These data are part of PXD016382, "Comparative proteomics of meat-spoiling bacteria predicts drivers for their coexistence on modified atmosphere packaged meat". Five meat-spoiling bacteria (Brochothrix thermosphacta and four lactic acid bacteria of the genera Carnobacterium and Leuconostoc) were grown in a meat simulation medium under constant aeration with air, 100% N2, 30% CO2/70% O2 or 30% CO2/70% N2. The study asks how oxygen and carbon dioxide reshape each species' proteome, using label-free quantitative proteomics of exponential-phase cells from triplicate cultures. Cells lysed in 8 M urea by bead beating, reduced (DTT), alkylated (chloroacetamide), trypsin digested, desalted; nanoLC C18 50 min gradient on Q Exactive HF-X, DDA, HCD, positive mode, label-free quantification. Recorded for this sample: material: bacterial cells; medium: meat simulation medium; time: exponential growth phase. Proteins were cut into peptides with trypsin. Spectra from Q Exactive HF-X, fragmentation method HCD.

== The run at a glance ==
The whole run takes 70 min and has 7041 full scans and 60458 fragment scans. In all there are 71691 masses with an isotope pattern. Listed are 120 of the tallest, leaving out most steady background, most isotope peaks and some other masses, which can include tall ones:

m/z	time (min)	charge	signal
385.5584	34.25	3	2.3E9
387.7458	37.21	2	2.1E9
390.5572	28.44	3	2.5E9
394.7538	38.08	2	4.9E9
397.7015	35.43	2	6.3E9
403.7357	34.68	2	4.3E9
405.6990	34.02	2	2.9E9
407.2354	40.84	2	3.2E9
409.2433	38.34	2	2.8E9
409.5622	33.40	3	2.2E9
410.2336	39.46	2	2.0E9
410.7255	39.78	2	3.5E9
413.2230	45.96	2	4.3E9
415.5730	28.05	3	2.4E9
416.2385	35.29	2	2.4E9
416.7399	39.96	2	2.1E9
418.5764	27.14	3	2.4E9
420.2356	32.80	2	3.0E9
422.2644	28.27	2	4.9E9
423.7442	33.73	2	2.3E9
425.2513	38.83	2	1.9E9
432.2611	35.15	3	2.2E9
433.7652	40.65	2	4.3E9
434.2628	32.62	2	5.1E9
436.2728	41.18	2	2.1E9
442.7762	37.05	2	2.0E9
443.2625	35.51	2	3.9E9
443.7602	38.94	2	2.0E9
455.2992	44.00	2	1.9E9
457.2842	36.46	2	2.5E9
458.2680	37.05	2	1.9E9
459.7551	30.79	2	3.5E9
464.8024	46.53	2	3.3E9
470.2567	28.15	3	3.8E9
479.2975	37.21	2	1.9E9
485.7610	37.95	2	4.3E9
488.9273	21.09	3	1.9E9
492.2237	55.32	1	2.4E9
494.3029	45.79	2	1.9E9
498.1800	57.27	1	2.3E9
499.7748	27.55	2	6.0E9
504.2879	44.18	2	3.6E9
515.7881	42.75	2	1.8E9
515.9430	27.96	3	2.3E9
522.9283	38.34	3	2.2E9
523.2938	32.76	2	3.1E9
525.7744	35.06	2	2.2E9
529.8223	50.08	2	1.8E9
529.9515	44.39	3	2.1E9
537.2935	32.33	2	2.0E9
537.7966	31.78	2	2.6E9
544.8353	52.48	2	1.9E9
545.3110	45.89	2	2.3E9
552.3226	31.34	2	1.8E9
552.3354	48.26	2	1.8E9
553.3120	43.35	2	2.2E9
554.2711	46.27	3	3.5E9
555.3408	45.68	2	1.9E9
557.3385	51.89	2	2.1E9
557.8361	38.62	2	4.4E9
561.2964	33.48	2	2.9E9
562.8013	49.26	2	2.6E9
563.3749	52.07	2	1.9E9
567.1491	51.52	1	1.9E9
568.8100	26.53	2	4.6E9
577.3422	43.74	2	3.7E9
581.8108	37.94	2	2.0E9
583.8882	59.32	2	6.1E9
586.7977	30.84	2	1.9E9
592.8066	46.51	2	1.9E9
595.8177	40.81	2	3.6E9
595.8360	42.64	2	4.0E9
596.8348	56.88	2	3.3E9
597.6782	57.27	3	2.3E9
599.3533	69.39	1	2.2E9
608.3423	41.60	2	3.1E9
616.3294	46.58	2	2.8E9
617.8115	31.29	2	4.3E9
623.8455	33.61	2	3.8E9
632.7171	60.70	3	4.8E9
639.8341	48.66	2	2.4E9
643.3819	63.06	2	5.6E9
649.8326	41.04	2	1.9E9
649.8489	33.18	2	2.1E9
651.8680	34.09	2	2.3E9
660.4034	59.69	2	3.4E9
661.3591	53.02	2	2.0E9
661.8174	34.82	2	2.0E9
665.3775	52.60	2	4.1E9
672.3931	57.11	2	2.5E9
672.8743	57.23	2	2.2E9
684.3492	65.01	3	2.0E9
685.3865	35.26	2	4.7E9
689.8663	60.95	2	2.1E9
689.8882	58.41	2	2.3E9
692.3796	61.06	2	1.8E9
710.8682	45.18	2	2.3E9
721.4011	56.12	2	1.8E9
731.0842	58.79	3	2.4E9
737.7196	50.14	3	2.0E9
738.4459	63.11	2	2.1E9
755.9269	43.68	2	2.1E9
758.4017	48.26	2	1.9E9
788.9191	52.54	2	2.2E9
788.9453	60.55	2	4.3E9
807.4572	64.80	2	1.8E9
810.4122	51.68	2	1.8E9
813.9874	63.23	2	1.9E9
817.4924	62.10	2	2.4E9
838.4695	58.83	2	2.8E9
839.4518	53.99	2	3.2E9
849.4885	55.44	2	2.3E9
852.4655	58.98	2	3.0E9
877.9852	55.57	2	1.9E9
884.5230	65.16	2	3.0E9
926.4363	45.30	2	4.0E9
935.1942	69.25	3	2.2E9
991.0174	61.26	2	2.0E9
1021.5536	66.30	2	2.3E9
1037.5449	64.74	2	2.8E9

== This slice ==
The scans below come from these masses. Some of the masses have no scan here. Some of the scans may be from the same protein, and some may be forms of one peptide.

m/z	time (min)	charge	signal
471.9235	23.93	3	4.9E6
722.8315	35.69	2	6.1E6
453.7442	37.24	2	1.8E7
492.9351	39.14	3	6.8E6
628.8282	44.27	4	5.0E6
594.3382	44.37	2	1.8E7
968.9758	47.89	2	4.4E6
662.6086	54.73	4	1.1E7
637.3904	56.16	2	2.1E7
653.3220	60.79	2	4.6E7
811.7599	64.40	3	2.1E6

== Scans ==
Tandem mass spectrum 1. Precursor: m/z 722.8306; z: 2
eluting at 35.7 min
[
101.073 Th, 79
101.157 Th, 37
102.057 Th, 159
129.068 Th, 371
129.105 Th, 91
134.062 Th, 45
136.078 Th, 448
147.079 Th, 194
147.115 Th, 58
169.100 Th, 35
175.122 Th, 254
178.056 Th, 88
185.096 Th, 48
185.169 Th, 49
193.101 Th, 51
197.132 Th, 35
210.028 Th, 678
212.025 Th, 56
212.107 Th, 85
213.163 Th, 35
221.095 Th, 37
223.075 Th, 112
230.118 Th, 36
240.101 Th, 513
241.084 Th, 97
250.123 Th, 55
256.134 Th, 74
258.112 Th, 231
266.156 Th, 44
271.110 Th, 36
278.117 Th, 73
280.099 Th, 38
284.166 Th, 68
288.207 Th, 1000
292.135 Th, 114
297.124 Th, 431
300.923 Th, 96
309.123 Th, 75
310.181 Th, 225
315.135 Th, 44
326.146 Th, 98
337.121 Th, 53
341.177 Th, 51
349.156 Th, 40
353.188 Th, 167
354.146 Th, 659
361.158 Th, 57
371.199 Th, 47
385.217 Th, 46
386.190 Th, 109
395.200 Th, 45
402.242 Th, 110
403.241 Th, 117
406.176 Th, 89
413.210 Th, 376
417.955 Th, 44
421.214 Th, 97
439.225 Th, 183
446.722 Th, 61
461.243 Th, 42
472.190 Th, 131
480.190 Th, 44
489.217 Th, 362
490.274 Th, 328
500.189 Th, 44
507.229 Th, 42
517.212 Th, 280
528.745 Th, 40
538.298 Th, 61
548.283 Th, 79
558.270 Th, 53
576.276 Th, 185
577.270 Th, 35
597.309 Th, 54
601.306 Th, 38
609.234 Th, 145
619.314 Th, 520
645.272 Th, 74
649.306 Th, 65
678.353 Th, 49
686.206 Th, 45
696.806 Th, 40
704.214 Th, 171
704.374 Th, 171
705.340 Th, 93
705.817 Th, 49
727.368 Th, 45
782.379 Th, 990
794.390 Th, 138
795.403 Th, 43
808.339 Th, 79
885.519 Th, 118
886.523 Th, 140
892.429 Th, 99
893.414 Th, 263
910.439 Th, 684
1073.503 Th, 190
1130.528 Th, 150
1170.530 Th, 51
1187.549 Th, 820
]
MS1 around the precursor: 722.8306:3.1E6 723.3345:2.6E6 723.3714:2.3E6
Marked peaks: y1 at 175.122, y2 at 288.207, y4 at 490.274, y5 at 619.314, y6 at 782.379, y7 at 910.439, y8 at 1073.503, y9 at 1130.528, y10 at 1187.549, b2 at 258.112, b3 at 315.135, y5-H2O at 601.306, y7-H2O at 892.429, y7-NH3 at 893.414, y7-H2O(2+) at 446.722, y8-NH3(2+) at 528.745, y10-NH3 at 1170.530, y11-H2O(2+) at 649.306, b2-H2O at 240.101, b2-NH3 at 241.084, b3-H2O at 297.124, b4-H2O at 354.146, b5-H2O at 517.212, b6-H2O at 645.272, b7-H2O at 808.339, a1 at 102.057, a2 at 230.118, int. GY-CO at 193.101, int. GY at 221.095, int. GGY at 278.117, int. YQ at 292.135, int. GYQ at 349.156, int. QGGY at 406.176, immonium Q at 101.073, immonium Y at 136.078
Top candidate: EQGGYQYESDIR, 99%

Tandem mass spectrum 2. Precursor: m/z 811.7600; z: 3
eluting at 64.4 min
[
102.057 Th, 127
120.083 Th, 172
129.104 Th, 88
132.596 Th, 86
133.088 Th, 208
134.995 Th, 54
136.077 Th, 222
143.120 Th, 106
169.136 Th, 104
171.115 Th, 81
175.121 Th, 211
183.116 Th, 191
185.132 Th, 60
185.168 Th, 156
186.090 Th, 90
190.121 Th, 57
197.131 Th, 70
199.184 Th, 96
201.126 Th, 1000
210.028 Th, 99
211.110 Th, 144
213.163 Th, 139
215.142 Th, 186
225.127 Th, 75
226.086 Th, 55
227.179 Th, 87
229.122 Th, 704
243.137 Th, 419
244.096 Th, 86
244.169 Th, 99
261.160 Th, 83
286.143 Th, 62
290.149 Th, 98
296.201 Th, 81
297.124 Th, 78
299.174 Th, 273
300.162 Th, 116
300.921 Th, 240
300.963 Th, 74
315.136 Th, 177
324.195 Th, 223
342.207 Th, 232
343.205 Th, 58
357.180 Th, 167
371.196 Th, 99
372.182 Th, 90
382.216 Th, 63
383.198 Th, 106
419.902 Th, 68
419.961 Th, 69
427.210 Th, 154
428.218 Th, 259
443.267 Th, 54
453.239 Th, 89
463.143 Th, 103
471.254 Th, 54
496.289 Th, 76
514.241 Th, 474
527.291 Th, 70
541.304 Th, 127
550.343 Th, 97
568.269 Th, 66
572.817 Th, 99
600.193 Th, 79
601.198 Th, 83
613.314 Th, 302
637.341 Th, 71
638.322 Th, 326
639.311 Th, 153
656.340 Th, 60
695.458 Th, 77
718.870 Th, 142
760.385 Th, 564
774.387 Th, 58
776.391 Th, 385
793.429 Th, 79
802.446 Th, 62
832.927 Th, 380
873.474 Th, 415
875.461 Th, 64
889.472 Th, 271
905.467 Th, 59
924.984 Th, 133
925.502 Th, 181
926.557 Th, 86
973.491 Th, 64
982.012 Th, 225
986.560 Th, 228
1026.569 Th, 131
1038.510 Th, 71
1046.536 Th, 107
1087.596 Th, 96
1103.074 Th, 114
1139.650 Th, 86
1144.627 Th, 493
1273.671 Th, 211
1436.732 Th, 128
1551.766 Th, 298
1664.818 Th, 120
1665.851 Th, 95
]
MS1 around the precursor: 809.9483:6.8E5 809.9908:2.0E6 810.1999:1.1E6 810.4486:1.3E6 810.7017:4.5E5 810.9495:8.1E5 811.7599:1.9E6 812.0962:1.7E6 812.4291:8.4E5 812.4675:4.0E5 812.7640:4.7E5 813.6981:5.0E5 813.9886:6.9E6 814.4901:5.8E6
Marked peaks: y1 at 175.121, y2 at 290.149, y3 at 427.210, y4 at 514.241, y5 at 613.314, y6 at 760.385, y7 at 873.474, y8 at 986.560, y9 at 1087.596, y10 at 1144.627, y10(2+) at 572.817, y11 at 1273.671, y11(2+) at 637.341, y12 at 1436.732, y12(2+) at 718.870, y13 at 1551.766, y13(2+) at 776.391, y14(2+) at 832.927, y15(2+) at 889.472, y16(2+) at 924.984, y17(2+) at 982.012, y18(2+) at 1046.536, y19(2+) at 1103.074, b2 at 229.122, b3 at 342.207, b4 at 471.254, b6 at 656.340, y6-NH3(2+) at 372.182, y17-NH3(2+) at 973.491, b2-H2O at 211.110, b3-H2O at 324.195, b4-H2O at 453.239, b5-NH3 at 568.269, b6-H2O at 638.322, b6-NH3 at 639.311, a1 at 102.057, a2 at 201.126, int. AL at 185.132, int. VL-CO at 185.168, int. NA at 186.090, int. TL-H2O at 197.131, int. LI-CO at 199.184, int. VL at 213.163, int. TL at 215.142, int. LE-H2O at 225.127, int. EN-H2O at 226.086, int. LI at 227.179, int. LE at 243.137, int. EN at 244.096, int. ENA-H2O at 297.124, int. NAL at 299.174, int. ENA at 315.136, int. LEN at 357.180, int. LENA at 428.218, immonium F at 120.083, immonium Y at 136.077
Top candidate: EVLENALIDYEGTLLFVSHDR, 99%

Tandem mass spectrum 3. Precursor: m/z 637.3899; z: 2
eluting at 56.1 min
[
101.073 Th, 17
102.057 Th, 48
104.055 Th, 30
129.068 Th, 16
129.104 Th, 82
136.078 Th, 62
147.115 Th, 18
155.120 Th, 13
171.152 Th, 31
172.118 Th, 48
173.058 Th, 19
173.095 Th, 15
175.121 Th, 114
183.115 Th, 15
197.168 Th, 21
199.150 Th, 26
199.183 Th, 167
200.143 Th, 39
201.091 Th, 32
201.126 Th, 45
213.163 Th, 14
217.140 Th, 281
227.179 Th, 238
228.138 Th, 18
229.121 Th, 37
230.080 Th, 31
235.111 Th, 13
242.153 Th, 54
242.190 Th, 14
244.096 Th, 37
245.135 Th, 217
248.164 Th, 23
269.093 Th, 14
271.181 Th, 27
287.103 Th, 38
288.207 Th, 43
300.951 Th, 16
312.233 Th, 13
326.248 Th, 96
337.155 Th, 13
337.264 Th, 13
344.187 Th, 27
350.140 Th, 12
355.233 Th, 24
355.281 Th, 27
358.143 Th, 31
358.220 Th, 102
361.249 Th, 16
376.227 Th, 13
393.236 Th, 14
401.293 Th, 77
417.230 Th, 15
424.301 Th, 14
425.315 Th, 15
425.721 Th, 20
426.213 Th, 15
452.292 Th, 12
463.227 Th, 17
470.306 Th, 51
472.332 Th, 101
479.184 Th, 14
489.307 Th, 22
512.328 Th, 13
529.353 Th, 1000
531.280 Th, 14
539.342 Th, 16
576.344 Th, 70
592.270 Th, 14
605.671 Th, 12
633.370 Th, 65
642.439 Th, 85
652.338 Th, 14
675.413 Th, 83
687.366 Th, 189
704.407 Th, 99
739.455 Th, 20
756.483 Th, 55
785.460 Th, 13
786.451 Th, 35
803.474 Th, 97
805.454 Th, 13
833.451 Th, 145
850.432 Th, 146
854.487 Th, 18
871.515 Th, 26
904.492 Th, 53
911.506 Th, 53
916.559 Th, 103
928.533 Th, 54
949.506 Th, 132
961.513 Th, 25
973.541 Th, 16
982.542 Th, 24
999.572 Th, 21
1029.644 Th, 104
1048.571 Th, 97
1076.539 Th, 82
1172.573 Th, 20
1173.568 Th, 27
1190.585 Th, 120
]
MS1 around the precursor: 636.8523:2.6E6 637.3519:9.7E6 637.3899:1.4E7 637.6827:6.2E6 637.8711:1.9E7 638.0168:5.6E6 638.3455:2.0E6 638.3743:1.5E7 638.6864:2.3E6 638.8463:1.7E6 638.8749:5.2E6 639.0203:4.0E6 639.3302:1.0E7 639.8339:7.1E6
Marked peaks: y1 at 147.115, y2 at 248.164, y3 at 361.249, y4 at 489.307, y5 at 576.344, y6 at 675.413, y7 at 803.474, y8 at 916.559, y9 at 1029.644, b2 at 245.135, b3 at 358.220, y1-H2O at 129.104, y7-NH3 at 786.451, y7-H2O(2+) at 393.236, a2 at 217.140, immonium Q at 101.073, immonium M at 104.055
Top candidate: MILLQVSQLTK, 99%

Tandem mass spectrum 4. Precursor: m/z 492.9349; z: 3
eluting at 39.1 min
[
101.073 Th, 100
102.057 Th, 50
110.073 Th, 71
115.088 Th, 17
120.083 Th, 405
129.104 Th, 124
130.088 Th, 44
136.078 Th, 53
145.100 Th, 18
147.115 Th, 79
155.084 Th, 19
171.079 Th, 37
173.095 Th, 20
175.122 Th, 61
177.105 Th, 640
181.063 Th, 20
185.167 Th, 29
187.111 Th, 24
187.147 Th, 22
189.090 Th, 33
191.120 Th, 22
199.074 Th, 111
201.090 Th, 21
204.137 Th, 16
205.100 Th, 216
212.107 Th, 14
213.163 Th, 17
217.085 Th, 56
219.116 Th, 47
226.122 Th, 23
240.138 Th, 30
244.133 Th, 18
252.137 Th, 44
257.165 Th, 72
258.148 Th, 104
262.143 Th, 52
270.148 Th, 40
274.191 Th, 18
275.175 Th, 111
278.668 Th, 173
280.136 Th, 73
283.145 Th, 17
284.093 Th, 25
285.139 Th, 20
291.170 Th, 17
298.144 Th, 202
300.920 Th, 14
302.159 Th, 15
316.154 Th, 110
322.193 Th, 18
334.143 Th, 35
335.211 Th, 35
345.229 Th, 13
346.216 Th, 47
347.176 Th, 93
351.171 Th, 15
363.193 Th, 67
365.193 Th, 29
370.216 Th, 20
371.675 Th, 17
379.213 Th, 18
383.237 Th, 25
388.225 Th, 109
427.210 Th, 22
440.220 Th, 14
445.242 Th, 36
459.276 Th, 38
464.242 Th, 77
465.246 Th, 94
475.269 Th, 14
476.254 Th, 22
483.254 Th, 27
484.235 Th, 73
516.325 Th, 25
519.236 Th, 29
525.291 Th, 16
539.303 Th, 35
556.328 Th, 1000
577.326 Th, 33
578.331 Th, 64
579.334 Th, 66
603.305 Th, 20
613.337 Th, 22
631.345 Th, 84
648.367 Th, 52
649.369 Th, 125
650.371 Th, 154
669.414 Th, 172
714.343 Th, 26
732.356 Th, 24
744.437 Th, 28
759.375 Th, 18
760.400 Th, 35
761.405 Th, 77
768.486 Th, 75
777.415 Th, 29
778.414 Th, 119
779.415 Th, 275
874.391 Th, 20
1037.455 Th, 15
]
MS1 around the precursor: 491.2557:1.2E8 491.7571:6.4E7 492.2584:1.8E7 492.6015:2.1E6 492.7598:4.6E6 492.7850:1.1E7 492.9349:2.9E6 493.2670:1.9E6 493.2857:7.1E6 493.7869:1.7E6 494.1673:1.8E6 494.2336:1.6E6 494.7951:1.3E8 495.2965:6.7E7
Marked peaks: y1 at 147.115, y2 at 204.137, y3 at 291.170, y4 at 388.225, y5 at 516.325, y6 at 631.345, y7 at 744.437, y10(2+) at 525.291, y12(3+) at 445.242, b4 at 427.210, b5 at 484.235, b6(2+) at 316.154, b7 at 732.356, y1-H2O at 129.104, y1-NH3 at 130.088, y2-NH3 at 187.111, y4-H2O at 370.216, y6-H2O at 613.337, b4-H2O(2+) at 205.100, b7-H2O at 714.343, a2 at 115.088, immonium H at 110.073, immonium F at 120.083
Top candidate: AAHFGFTIDKPSGK selected as M+1, 99%

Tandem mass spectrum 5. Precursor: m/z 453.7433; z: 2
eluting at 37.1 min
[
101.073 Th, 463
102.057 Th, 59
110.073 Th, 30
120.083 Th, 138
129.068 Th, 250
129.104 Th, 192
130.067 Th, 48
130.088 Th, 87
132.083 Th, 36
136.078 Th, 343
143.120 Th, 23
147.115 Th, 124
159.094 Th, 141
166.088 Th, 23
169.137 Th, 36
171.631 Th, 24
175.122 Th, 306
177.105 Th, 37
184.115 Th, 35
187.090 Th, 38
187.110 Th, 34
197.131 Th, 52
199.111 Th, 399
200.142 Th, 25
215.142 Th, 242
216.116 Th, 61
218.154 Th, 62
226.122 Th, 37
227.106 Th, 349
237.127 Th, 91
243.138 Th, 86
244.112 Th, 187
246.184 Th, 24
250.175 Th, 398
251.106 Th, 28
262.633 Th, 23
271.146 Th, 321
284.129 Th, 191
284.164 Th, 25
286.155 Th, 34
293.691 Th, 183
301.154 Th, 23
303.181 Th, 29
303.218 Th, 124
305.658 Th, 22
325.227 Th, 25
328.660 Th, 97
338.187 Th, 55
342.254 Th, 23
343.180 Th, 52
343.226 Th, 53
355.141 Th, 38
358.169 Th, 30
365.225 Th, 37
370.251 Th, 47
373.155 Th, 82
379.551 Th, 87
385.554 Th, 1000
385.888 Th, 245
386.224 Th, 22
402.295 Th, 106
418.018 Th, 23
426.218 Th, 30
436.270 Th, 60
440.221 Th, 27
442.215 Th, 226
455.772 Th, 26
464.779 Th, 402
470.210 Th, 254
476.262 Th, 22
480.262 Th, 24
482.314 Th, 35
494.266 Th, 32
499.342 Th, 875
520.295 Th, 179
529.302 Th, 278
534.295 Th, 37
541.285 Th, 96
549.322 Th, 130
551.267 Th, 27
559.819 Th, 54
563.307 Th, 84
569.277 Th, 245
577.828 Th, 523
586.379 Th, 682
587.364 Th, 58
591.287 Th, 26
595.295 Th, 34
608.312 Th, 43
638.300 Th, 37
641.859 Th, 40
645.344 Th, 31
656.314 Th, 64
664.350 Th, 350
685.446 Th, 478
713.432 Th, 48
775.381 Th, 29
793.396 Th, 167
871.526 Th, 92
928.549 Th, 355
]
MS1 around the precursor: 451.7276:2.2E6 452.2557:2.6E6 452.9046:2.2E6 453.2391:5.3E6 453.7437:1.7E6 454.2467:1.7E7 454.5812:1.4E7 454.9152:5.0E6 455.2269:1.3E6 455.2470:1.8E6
Marked peaks: y1 at 175.122, y2 at 303.181, y4 at 549.322, y5 at 664.350, y6 at 793.396, b2 at 243.138, b3 at 358.169, y2-NH3 at 286.155, y6-H2O at 775.381, a2 at 215.142, immonium Q at 101.073, immonium E at 102.057, immonium F at 120.083
Top candidate: LEDFVQR, 90%
Probably co-isolated: KAGITDYNEFAK, charge 3, m/z 452.91; its peaks: y1 at 147.115, b2 at 200.142, y2 at 218.154, y3 at 365.225, b4 at 370.251, y4 at 494.266, y5 at 608.312

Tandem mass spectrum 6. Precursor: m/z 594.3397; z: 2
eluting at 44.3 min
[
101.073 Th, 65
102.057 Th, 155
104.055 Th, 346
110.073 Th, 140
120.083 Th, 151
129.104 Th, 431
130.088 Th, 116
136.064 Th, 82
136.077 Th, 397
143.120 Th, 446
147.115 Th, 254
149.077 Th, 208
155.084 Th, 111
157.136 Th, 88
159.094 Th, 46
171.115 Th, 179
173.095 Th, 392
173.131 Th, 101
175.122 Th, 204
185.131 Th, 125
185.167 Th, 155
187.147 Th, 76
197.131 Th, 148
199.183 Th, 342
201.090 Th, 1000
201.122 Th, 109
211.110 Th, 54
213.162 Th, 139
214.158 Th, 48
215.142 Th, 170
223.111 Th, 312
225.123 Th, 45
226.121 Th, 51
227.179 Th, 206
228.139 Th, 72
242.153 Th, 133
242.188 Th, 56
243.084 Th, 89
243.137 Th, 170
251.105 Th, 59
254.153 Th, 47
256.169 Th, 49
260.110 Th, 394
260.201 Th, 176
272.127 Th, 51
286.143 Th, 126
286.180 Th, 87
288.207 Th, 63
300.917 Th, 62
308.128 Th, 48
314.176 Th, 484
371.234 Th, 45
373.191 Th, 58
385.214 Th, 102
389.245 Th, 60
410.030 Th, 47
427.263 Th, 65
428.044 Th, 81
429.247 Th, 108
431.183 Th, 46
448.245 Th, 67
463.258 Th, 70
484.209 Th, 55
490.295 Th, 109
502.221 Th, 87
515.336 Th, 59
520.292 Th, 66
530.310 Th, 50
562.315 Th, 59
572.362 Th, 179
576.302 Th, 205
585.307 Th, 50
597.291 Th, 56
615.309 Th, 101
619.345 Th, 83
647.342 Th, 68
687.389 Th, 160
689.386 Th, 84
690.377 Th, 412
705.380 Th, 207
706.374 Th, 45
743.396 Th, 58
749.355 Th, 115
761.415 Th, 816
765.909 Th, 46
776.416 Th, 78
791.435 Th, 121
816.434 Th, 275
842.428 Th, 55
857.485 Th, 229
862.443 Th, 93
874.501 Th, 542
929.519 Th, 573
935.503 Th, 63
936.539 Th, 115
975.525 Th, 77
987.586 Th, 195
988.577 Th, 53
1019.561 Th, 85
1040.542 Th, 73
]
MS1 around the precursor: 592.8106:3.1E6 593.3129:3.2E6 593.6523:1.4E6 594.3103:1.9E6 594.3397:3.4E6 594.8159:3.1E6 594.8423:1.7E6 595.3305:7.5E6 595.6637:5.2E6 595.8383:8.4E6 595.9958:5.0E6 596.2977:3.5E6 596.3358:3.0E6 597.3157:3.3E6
Marked peaks: y1 at 147.115, y2 at 260.201, y3 at 389.245, y4 at 490.295, y5 at 619.345, y6 at 690.377, y7 at 761.415, y8 at 874.501, y9 at 987.586, b2 at 201.090, b3 at 314.176, b4 at 427.263, y1-H2O at 129.104, y1-NH3 at 130.088, y2-H2O at 242.188, y3-H2O at 371.234, a2 at 173.095, a3 at 286.180, int. LAA at 256.169, int. AAE at 272.127, int. LAAE at 385.214, int. AETE at 431.183, immonium E at 102.057
Top candidate: AEILAAETEIK, 99%
Probably co-isolated: MQLEDGNIIR, charge 2, m/z 594.82; its peaks: y1 at 175.122, b2 at 260.110, y2 at 288.207, y4 at 515.336, y5 at 572.362, y6 at 687.389, y7 at 816.434, y8 at 929.519

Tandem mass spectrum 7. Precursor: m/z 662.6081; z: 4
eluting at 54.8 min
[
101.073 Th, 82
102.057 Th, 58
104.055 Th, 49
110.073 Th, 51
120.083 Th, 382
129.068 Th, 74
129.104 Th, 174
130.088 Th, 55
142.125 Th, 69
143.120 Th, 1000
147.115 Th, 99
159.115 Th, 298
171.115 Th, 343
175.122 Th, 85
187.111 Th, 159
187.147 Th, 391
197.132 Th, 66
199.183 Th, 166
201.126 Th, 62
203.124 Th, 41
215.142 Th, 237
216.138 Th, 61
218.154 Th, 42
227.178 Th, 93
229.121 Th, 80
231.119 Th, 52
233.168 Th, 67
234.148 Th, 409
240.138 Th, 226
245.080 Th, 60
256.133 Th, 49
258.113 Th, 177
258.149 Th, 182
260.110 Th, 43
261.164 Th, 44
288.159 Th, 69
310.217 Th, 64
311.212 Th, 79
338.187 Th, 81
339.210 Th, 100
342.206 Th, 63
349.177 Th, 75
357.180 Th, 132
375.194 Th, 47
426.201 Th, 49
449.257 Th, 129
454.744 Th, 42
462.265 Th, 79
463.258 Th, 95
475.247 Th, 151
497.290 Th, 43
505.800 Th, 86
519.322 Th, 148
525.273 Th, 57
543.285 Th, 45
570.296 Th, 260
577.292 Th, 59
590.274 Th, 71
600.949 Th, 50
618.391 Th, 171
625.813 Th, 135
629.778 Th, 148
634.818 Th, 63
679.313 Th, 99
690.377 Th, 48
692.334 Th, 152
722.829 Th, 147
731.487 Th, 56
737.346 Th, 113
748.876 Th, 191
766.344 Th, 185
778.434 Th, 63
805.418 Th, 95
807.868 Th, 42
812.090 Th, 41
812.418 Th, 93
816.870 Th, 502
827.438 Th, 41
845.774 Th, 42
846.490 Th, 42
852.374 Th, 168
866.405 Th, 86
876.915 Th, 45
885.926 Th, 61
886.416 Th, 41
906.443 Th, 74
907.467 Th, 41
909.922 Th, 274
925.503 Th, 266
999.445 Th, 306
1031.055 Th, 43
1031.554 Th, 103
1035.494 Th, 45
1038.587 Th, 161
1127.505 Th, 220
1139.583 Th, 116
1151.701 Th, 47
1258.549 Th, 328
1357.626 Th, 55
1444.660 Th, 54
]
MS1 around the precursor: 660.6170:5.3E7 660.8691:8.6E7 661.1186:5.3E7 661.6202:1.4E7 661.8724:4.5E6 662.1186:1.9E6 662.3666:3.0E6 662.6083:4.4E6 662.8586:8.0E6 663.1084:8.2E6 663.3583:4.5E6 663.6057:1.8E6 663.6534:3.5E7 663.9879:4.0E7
Marked peaks: y1 at 147.115, y2 at 234.148, y3 at 349.177, y4 at 462.265, y5 at 577.292, y6 at 690.377, y7 at 827.438, y10 at 1139.583, y10(2+) at 570.296, y11(2+) at 634.818, y12(2+) at 692.334, y13(2+) at 748.876, y14(2+) at 805.418, b2 at 215.142, b7 at 778.434, b8 at 925.503, b8(2+) at 463.258, b9 at 1038.587, y1-H2O at 129.104, y1-NH3 at 130.088, y2-H2O at 216.138, y11-H2O(2+) at 625.813, b2-H2O at 197.132, b3-H2O at 310.217, b8-NH3(2+) at 454.744, a2 at 187.147, int. ILD at 342.206, immonium Q at 101.073, immonium E at 102.057, immonium H at 110.073, immonium F at 120.083
Top candidate: LTLQHANFLILDEPTNHLDIDSK, 99%

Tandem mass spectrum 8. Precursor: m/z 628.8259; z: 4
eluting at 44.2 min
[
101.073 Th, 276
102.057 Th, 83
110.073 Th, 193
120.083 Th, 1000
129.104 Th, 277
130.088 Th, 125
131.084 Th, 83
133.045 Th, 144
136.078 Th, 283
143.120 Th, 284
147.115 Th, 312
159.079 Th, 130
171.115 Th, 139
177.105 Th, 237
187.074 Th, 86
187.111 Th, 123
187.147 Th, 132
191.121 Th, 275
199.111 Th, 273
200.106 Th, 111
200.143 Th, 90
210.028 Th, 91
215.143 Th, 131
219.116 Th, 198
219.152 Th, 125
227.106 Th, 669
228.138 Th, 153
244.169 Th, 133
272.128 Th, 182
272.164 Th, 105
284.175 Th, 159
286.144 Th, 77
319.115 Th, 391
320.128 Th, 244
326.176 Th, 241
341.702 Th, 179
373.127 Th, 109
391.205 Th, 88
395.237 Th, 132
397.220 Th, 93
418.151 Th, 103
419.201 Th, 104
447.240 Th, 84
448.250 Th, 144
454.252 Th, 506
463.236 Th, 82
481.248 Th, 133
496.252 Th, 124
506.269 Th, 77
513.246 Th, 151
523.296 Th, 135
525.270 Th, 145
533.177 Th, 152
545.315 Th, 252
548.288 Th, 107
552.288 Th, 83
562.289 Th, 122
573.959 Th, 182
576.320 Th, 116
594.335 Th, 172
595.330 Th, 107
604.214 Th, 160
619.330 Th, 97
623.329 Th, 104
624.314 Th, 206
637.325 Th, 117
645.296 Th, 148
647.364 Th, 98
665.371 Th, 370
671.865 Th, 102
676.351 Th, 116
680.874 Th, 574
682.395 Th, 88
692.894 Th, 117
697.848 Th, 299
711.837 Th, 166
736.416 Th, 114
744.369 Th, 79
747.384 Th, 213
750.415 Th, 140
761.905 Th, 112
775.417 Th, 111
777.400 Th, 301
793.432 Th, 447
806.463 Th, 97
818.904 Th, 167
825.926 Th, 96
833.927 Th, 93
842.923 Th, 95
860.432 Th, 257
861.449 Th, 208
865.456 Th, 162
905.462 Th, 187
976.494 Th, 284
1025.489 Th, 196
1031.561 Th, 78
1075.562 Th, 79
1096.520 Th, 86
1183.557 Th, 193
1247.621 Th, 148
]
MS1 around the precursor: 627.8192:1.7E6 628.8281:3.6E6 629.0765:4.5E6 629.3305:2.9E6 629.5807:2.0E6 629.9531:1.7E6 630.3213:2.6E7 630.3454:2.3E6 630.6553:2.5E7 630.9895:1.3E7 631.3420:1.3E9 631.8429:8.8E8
Marked peaks: y1 at 147.115, y2 at 284.175, y3 at 447.240, y4 at 548.288, y5 at 676.351, y6 at 777.400, y7 at 905.462, y8 at 976.494, y9 at 1075.562, y11 at 1247.621, y11(2+) at 624.314, y12(2+) at 697.848, y13(2+) at 747.384, y15(2+) at 860.432, y15(3+) at 573.959, b4 at 481.248, b5 at 594.335, b6 at 665.371, b7 at 793.432, b7(2+) at 397.220, y1-H2O at 129.104, y1-NH3 at 130.088, b4-H2O at 463.236, b5-H2O at 576.320, b6-H2O at 647.364, b7-H2O at 775.417, a2 at 215.143, int. GDV at 272.128, int. DVA at 286.144, int. FGD at 320.128, int. PEV at 326.176, int. VFGD at 419.201, int. PEVFGD at 645.296, immonium Q at 101.073, immonium E at 102.057, immonium H at 110.073, immonium F at 120.083, immonium Y at 136.078
Top candidate: LEHTLAQPEVFGDVAQTQTYHK, 99%

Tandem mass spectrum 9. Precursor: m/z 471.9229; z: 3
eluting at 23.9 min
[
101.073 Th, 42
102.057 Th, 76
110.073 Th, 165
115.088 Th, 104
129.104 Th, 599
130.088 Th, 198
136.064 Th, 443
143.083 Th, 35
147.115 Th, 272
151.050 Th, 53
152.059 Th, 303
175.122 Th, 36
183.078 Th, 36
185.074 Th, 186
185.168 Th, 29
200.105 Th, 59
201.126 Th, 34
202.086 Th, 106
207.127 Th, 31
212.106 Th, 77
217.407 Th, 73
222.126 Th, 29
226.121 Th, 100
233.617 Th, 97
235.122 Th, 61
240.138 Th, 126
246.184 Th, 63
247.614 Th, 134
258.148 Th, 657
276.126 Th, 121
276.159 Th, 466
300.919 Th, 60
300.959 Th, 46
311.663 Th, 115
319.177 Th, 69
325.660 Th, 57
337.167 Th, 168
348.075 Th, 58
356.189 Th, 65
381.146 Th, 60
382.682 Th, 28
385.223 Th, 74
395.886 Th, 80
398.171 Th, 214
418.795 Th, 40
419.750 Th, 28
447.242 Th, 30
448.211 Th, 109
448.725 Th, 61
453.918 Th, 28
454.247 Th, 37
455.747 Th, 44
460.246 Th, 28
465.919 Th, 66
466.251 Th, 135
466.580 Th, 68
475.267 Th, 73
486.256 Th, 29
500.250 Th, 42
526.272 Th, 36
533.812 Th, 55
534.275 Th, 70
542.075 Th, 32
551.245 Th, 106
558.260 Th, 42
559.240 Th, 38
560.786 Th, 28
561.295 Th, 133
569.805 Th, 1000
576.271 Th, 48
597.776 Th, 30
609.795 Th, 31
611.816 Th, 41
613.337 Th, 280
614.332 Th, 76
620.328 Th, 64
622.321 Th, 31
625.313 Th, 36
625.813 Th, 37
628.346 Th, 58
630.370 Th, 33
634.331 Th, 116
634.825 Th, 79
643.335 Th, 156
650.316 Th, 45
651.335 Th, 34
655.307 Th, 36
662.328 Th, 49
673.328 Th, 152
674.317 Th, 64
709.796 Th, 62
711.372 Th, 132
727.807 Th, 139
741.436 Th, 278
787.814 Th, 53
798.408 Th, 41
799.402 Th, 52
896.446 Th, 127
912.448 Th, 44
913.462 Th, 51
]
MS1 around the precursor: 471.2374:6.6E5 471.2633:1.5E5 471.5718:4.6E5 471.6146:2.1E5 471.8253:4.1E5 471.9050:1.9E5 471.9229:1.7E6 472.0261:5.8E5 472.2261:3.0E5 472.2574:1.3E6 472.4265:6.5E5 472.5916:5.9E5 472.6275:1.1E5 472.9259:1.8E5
Marked peaks: y1 at 147.115, y2 at 276.159, y4 at 448.211, y5 at 576.271, y6 at 673.328, y6(2+) at 337.167, y10(3+) at 395.886, b3 at 385.223, b5 at 613.337, b6 at 741.436, b7(2+) at 419.750, b10(2+) at 569.805, b11(2+) at 634.331, y1-H2O at 129.104, y1-NH3 at 130.088, y2-H2O at 258.148, y5-H2O at 558.260, y5-NH3 at 559.240, y6-H2O at 655.307, b8-NH3(2+) at 475.267, b10-NH3(2+) at 561.295, b11-H2O(2+) at 625.313, b11-NH3(2+) at 625.813, a2 at 201.126, precursor-H2O(3+) at 465.919, precursor-NH3(3+) at 466.251, int. PQGD at 398.171, int. DRLD at 500.250, immonium Q at 101.073, immonium E at 102.057
Top candidate: LDRLDKPQGDEK, 99%

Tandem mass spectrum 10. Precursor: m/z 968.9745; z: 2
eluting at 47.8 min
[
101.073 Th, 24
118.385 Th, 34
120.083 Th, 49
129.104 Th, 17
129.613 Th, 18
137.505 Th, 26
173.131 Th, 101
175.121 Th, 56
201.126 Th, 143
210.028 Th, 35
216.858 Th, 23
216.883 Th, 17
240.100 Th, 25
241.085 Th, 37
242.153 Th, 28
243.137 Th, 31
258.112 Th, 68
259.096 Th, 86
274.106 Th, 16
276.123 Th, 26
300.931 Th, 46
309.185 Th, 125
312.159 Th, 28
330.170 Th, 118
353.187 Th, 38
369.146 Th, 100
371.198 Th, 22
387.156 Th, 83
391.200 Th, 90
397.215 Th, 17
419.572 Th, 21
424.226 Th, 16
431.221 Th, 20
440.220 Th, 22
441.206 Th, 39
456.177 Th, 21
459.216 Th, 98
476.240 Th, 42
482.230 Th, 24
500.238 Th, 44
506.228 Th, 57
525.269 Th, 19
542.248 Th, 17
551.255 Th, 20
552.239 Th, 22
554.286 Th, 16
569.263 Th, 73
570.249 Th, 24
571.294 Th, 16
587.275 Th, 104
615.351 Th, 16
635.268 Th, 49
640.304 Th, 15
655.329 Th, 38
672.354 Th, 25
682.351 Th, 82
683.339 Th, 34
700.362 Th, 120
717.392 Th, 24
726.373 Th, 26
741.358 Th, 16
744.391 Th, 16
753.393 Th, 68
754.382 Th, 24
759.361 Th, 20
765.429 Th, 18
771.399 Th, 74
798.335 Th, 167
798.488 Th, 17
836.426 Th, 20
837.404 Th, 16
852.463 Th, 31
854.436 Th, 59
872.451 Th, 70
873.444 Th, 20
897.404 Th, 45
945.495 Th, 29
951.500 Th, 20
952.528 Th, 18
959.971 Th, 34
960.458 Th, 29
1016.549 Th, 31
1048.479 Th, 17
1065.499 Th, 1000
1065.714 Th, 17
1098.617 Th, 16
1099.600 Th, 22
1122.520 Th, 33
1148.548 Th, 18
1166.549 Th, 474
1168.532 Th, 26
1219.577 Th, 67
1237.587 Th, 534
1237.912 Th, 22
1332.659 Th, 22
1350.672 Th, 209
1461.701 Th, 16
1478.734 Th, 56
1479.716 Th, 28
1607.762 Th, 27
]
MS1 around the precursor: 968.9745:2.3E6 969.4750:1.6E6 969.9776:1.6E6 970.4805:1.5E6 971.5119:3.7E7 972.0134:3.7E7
Marked peaks: y1 at 175.121, y3 at 391.200, y4 at 506.228, y5 at 635.268, y6 at 798.335, y7 at 897.404, y9 at 1065.499, y10 at 1166.549, y11 at 1237.587, y12 at 1350.672, y13 at 1478.734, b2 at 201.126, b3 at 330.170, b4 at 459.216, b5 at 587.275, b6 at 700.362, b7 at 771.399, b8 at 872.451, y9-NH3 at 1048.479, y10-H2O at 1148.548, y11-H2O at 1219.577, y12-H2O at 1332.659, y13-NH3 at 1461.701, b3-H2O at 312.159, b4-H2O at 441.206, b5-H2O at 569.263, b5-NH3 at 570.249, b6-H2O at 682.351, b6-NH3 at 683.339, b7-H2O at 753.393, b8-H2O at 854.436, b9-H2O at 951.500, a2 at 173.131, a4 at 431.221, precursor-H2O(2+) at 959.971, precursor-NH3(2+) at 960.458, int. EQ-H2O at 240.100, int. EE-H2O at 241.085, int. QL at 242.153, int. LE at 243.137, int. EQ at 258.112, int. EE at 259.096, int. EQL-H2O at 353.187, int. EEQ-H2O at 369.146, int. EQL at 371.198, int. EEQ at 387.156, immonium Q at 101.073
Top candidate: SLEEQLATPAVYEDSER, 99%

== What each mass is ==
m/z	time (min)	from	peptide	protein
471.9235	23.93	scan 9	LDRLDKPQGDEK	ABC transporter ATP-binding protein (A0A1D2L7Y9)
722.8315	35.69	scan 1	EQGGYQYESDIR	ABC transporter ATP-binding protein (A0A1D2L7Y9)
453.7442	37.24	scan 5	LEDFVQR	ABC transporter ATP-binding protein (A0A1D2L7Y9)
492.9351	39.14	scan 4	AAHFGFTIDKPSGK selected as M+1	ABC transporter ATP-binding protein (A0A1D2L7Y9)
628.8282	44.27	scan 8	LEHTLAQPEVFGDVAQTQTYHK	ABC transporter ATP-binding protein (A0A1D2L7Y9)
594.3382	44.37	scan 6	AEILAAETEIK	ABC transporter ATP-binding protein (A0A1D2L7Y9)
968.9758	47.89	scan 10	SLEEQLATPAVYEDSER	ABC transporter ATP-binding protein (A0A1D2L7Y9)
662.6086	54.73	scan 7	LTLQHANFLILDEPTNHLDIDSK	ABC transporter ATP-binding protein (A0A1D2L7Y9)
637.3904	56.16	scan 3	MILLQVSQLTK	ABC transporter ATP-binding protein (A0A1D2L7Y9)
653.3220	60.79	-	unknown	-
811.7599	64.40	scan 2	EVLENALIDYEGTLLFVSHDR	ABC transporter ATP-binding protein (A0A1D2L7Y9)

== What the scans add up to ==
- Scans 1, 2, 3, 4, 5, 6, 7, 8, 9 and 10: 10 peptides of ABC transporter ATP-binding protein (CNY62_02695, A0A1D2L7Y9). These scans cover residues 1-11, 103-119, 136-147, 276-282, 303-328, 461-504, 543-553 and 600-621 of its 642 residues.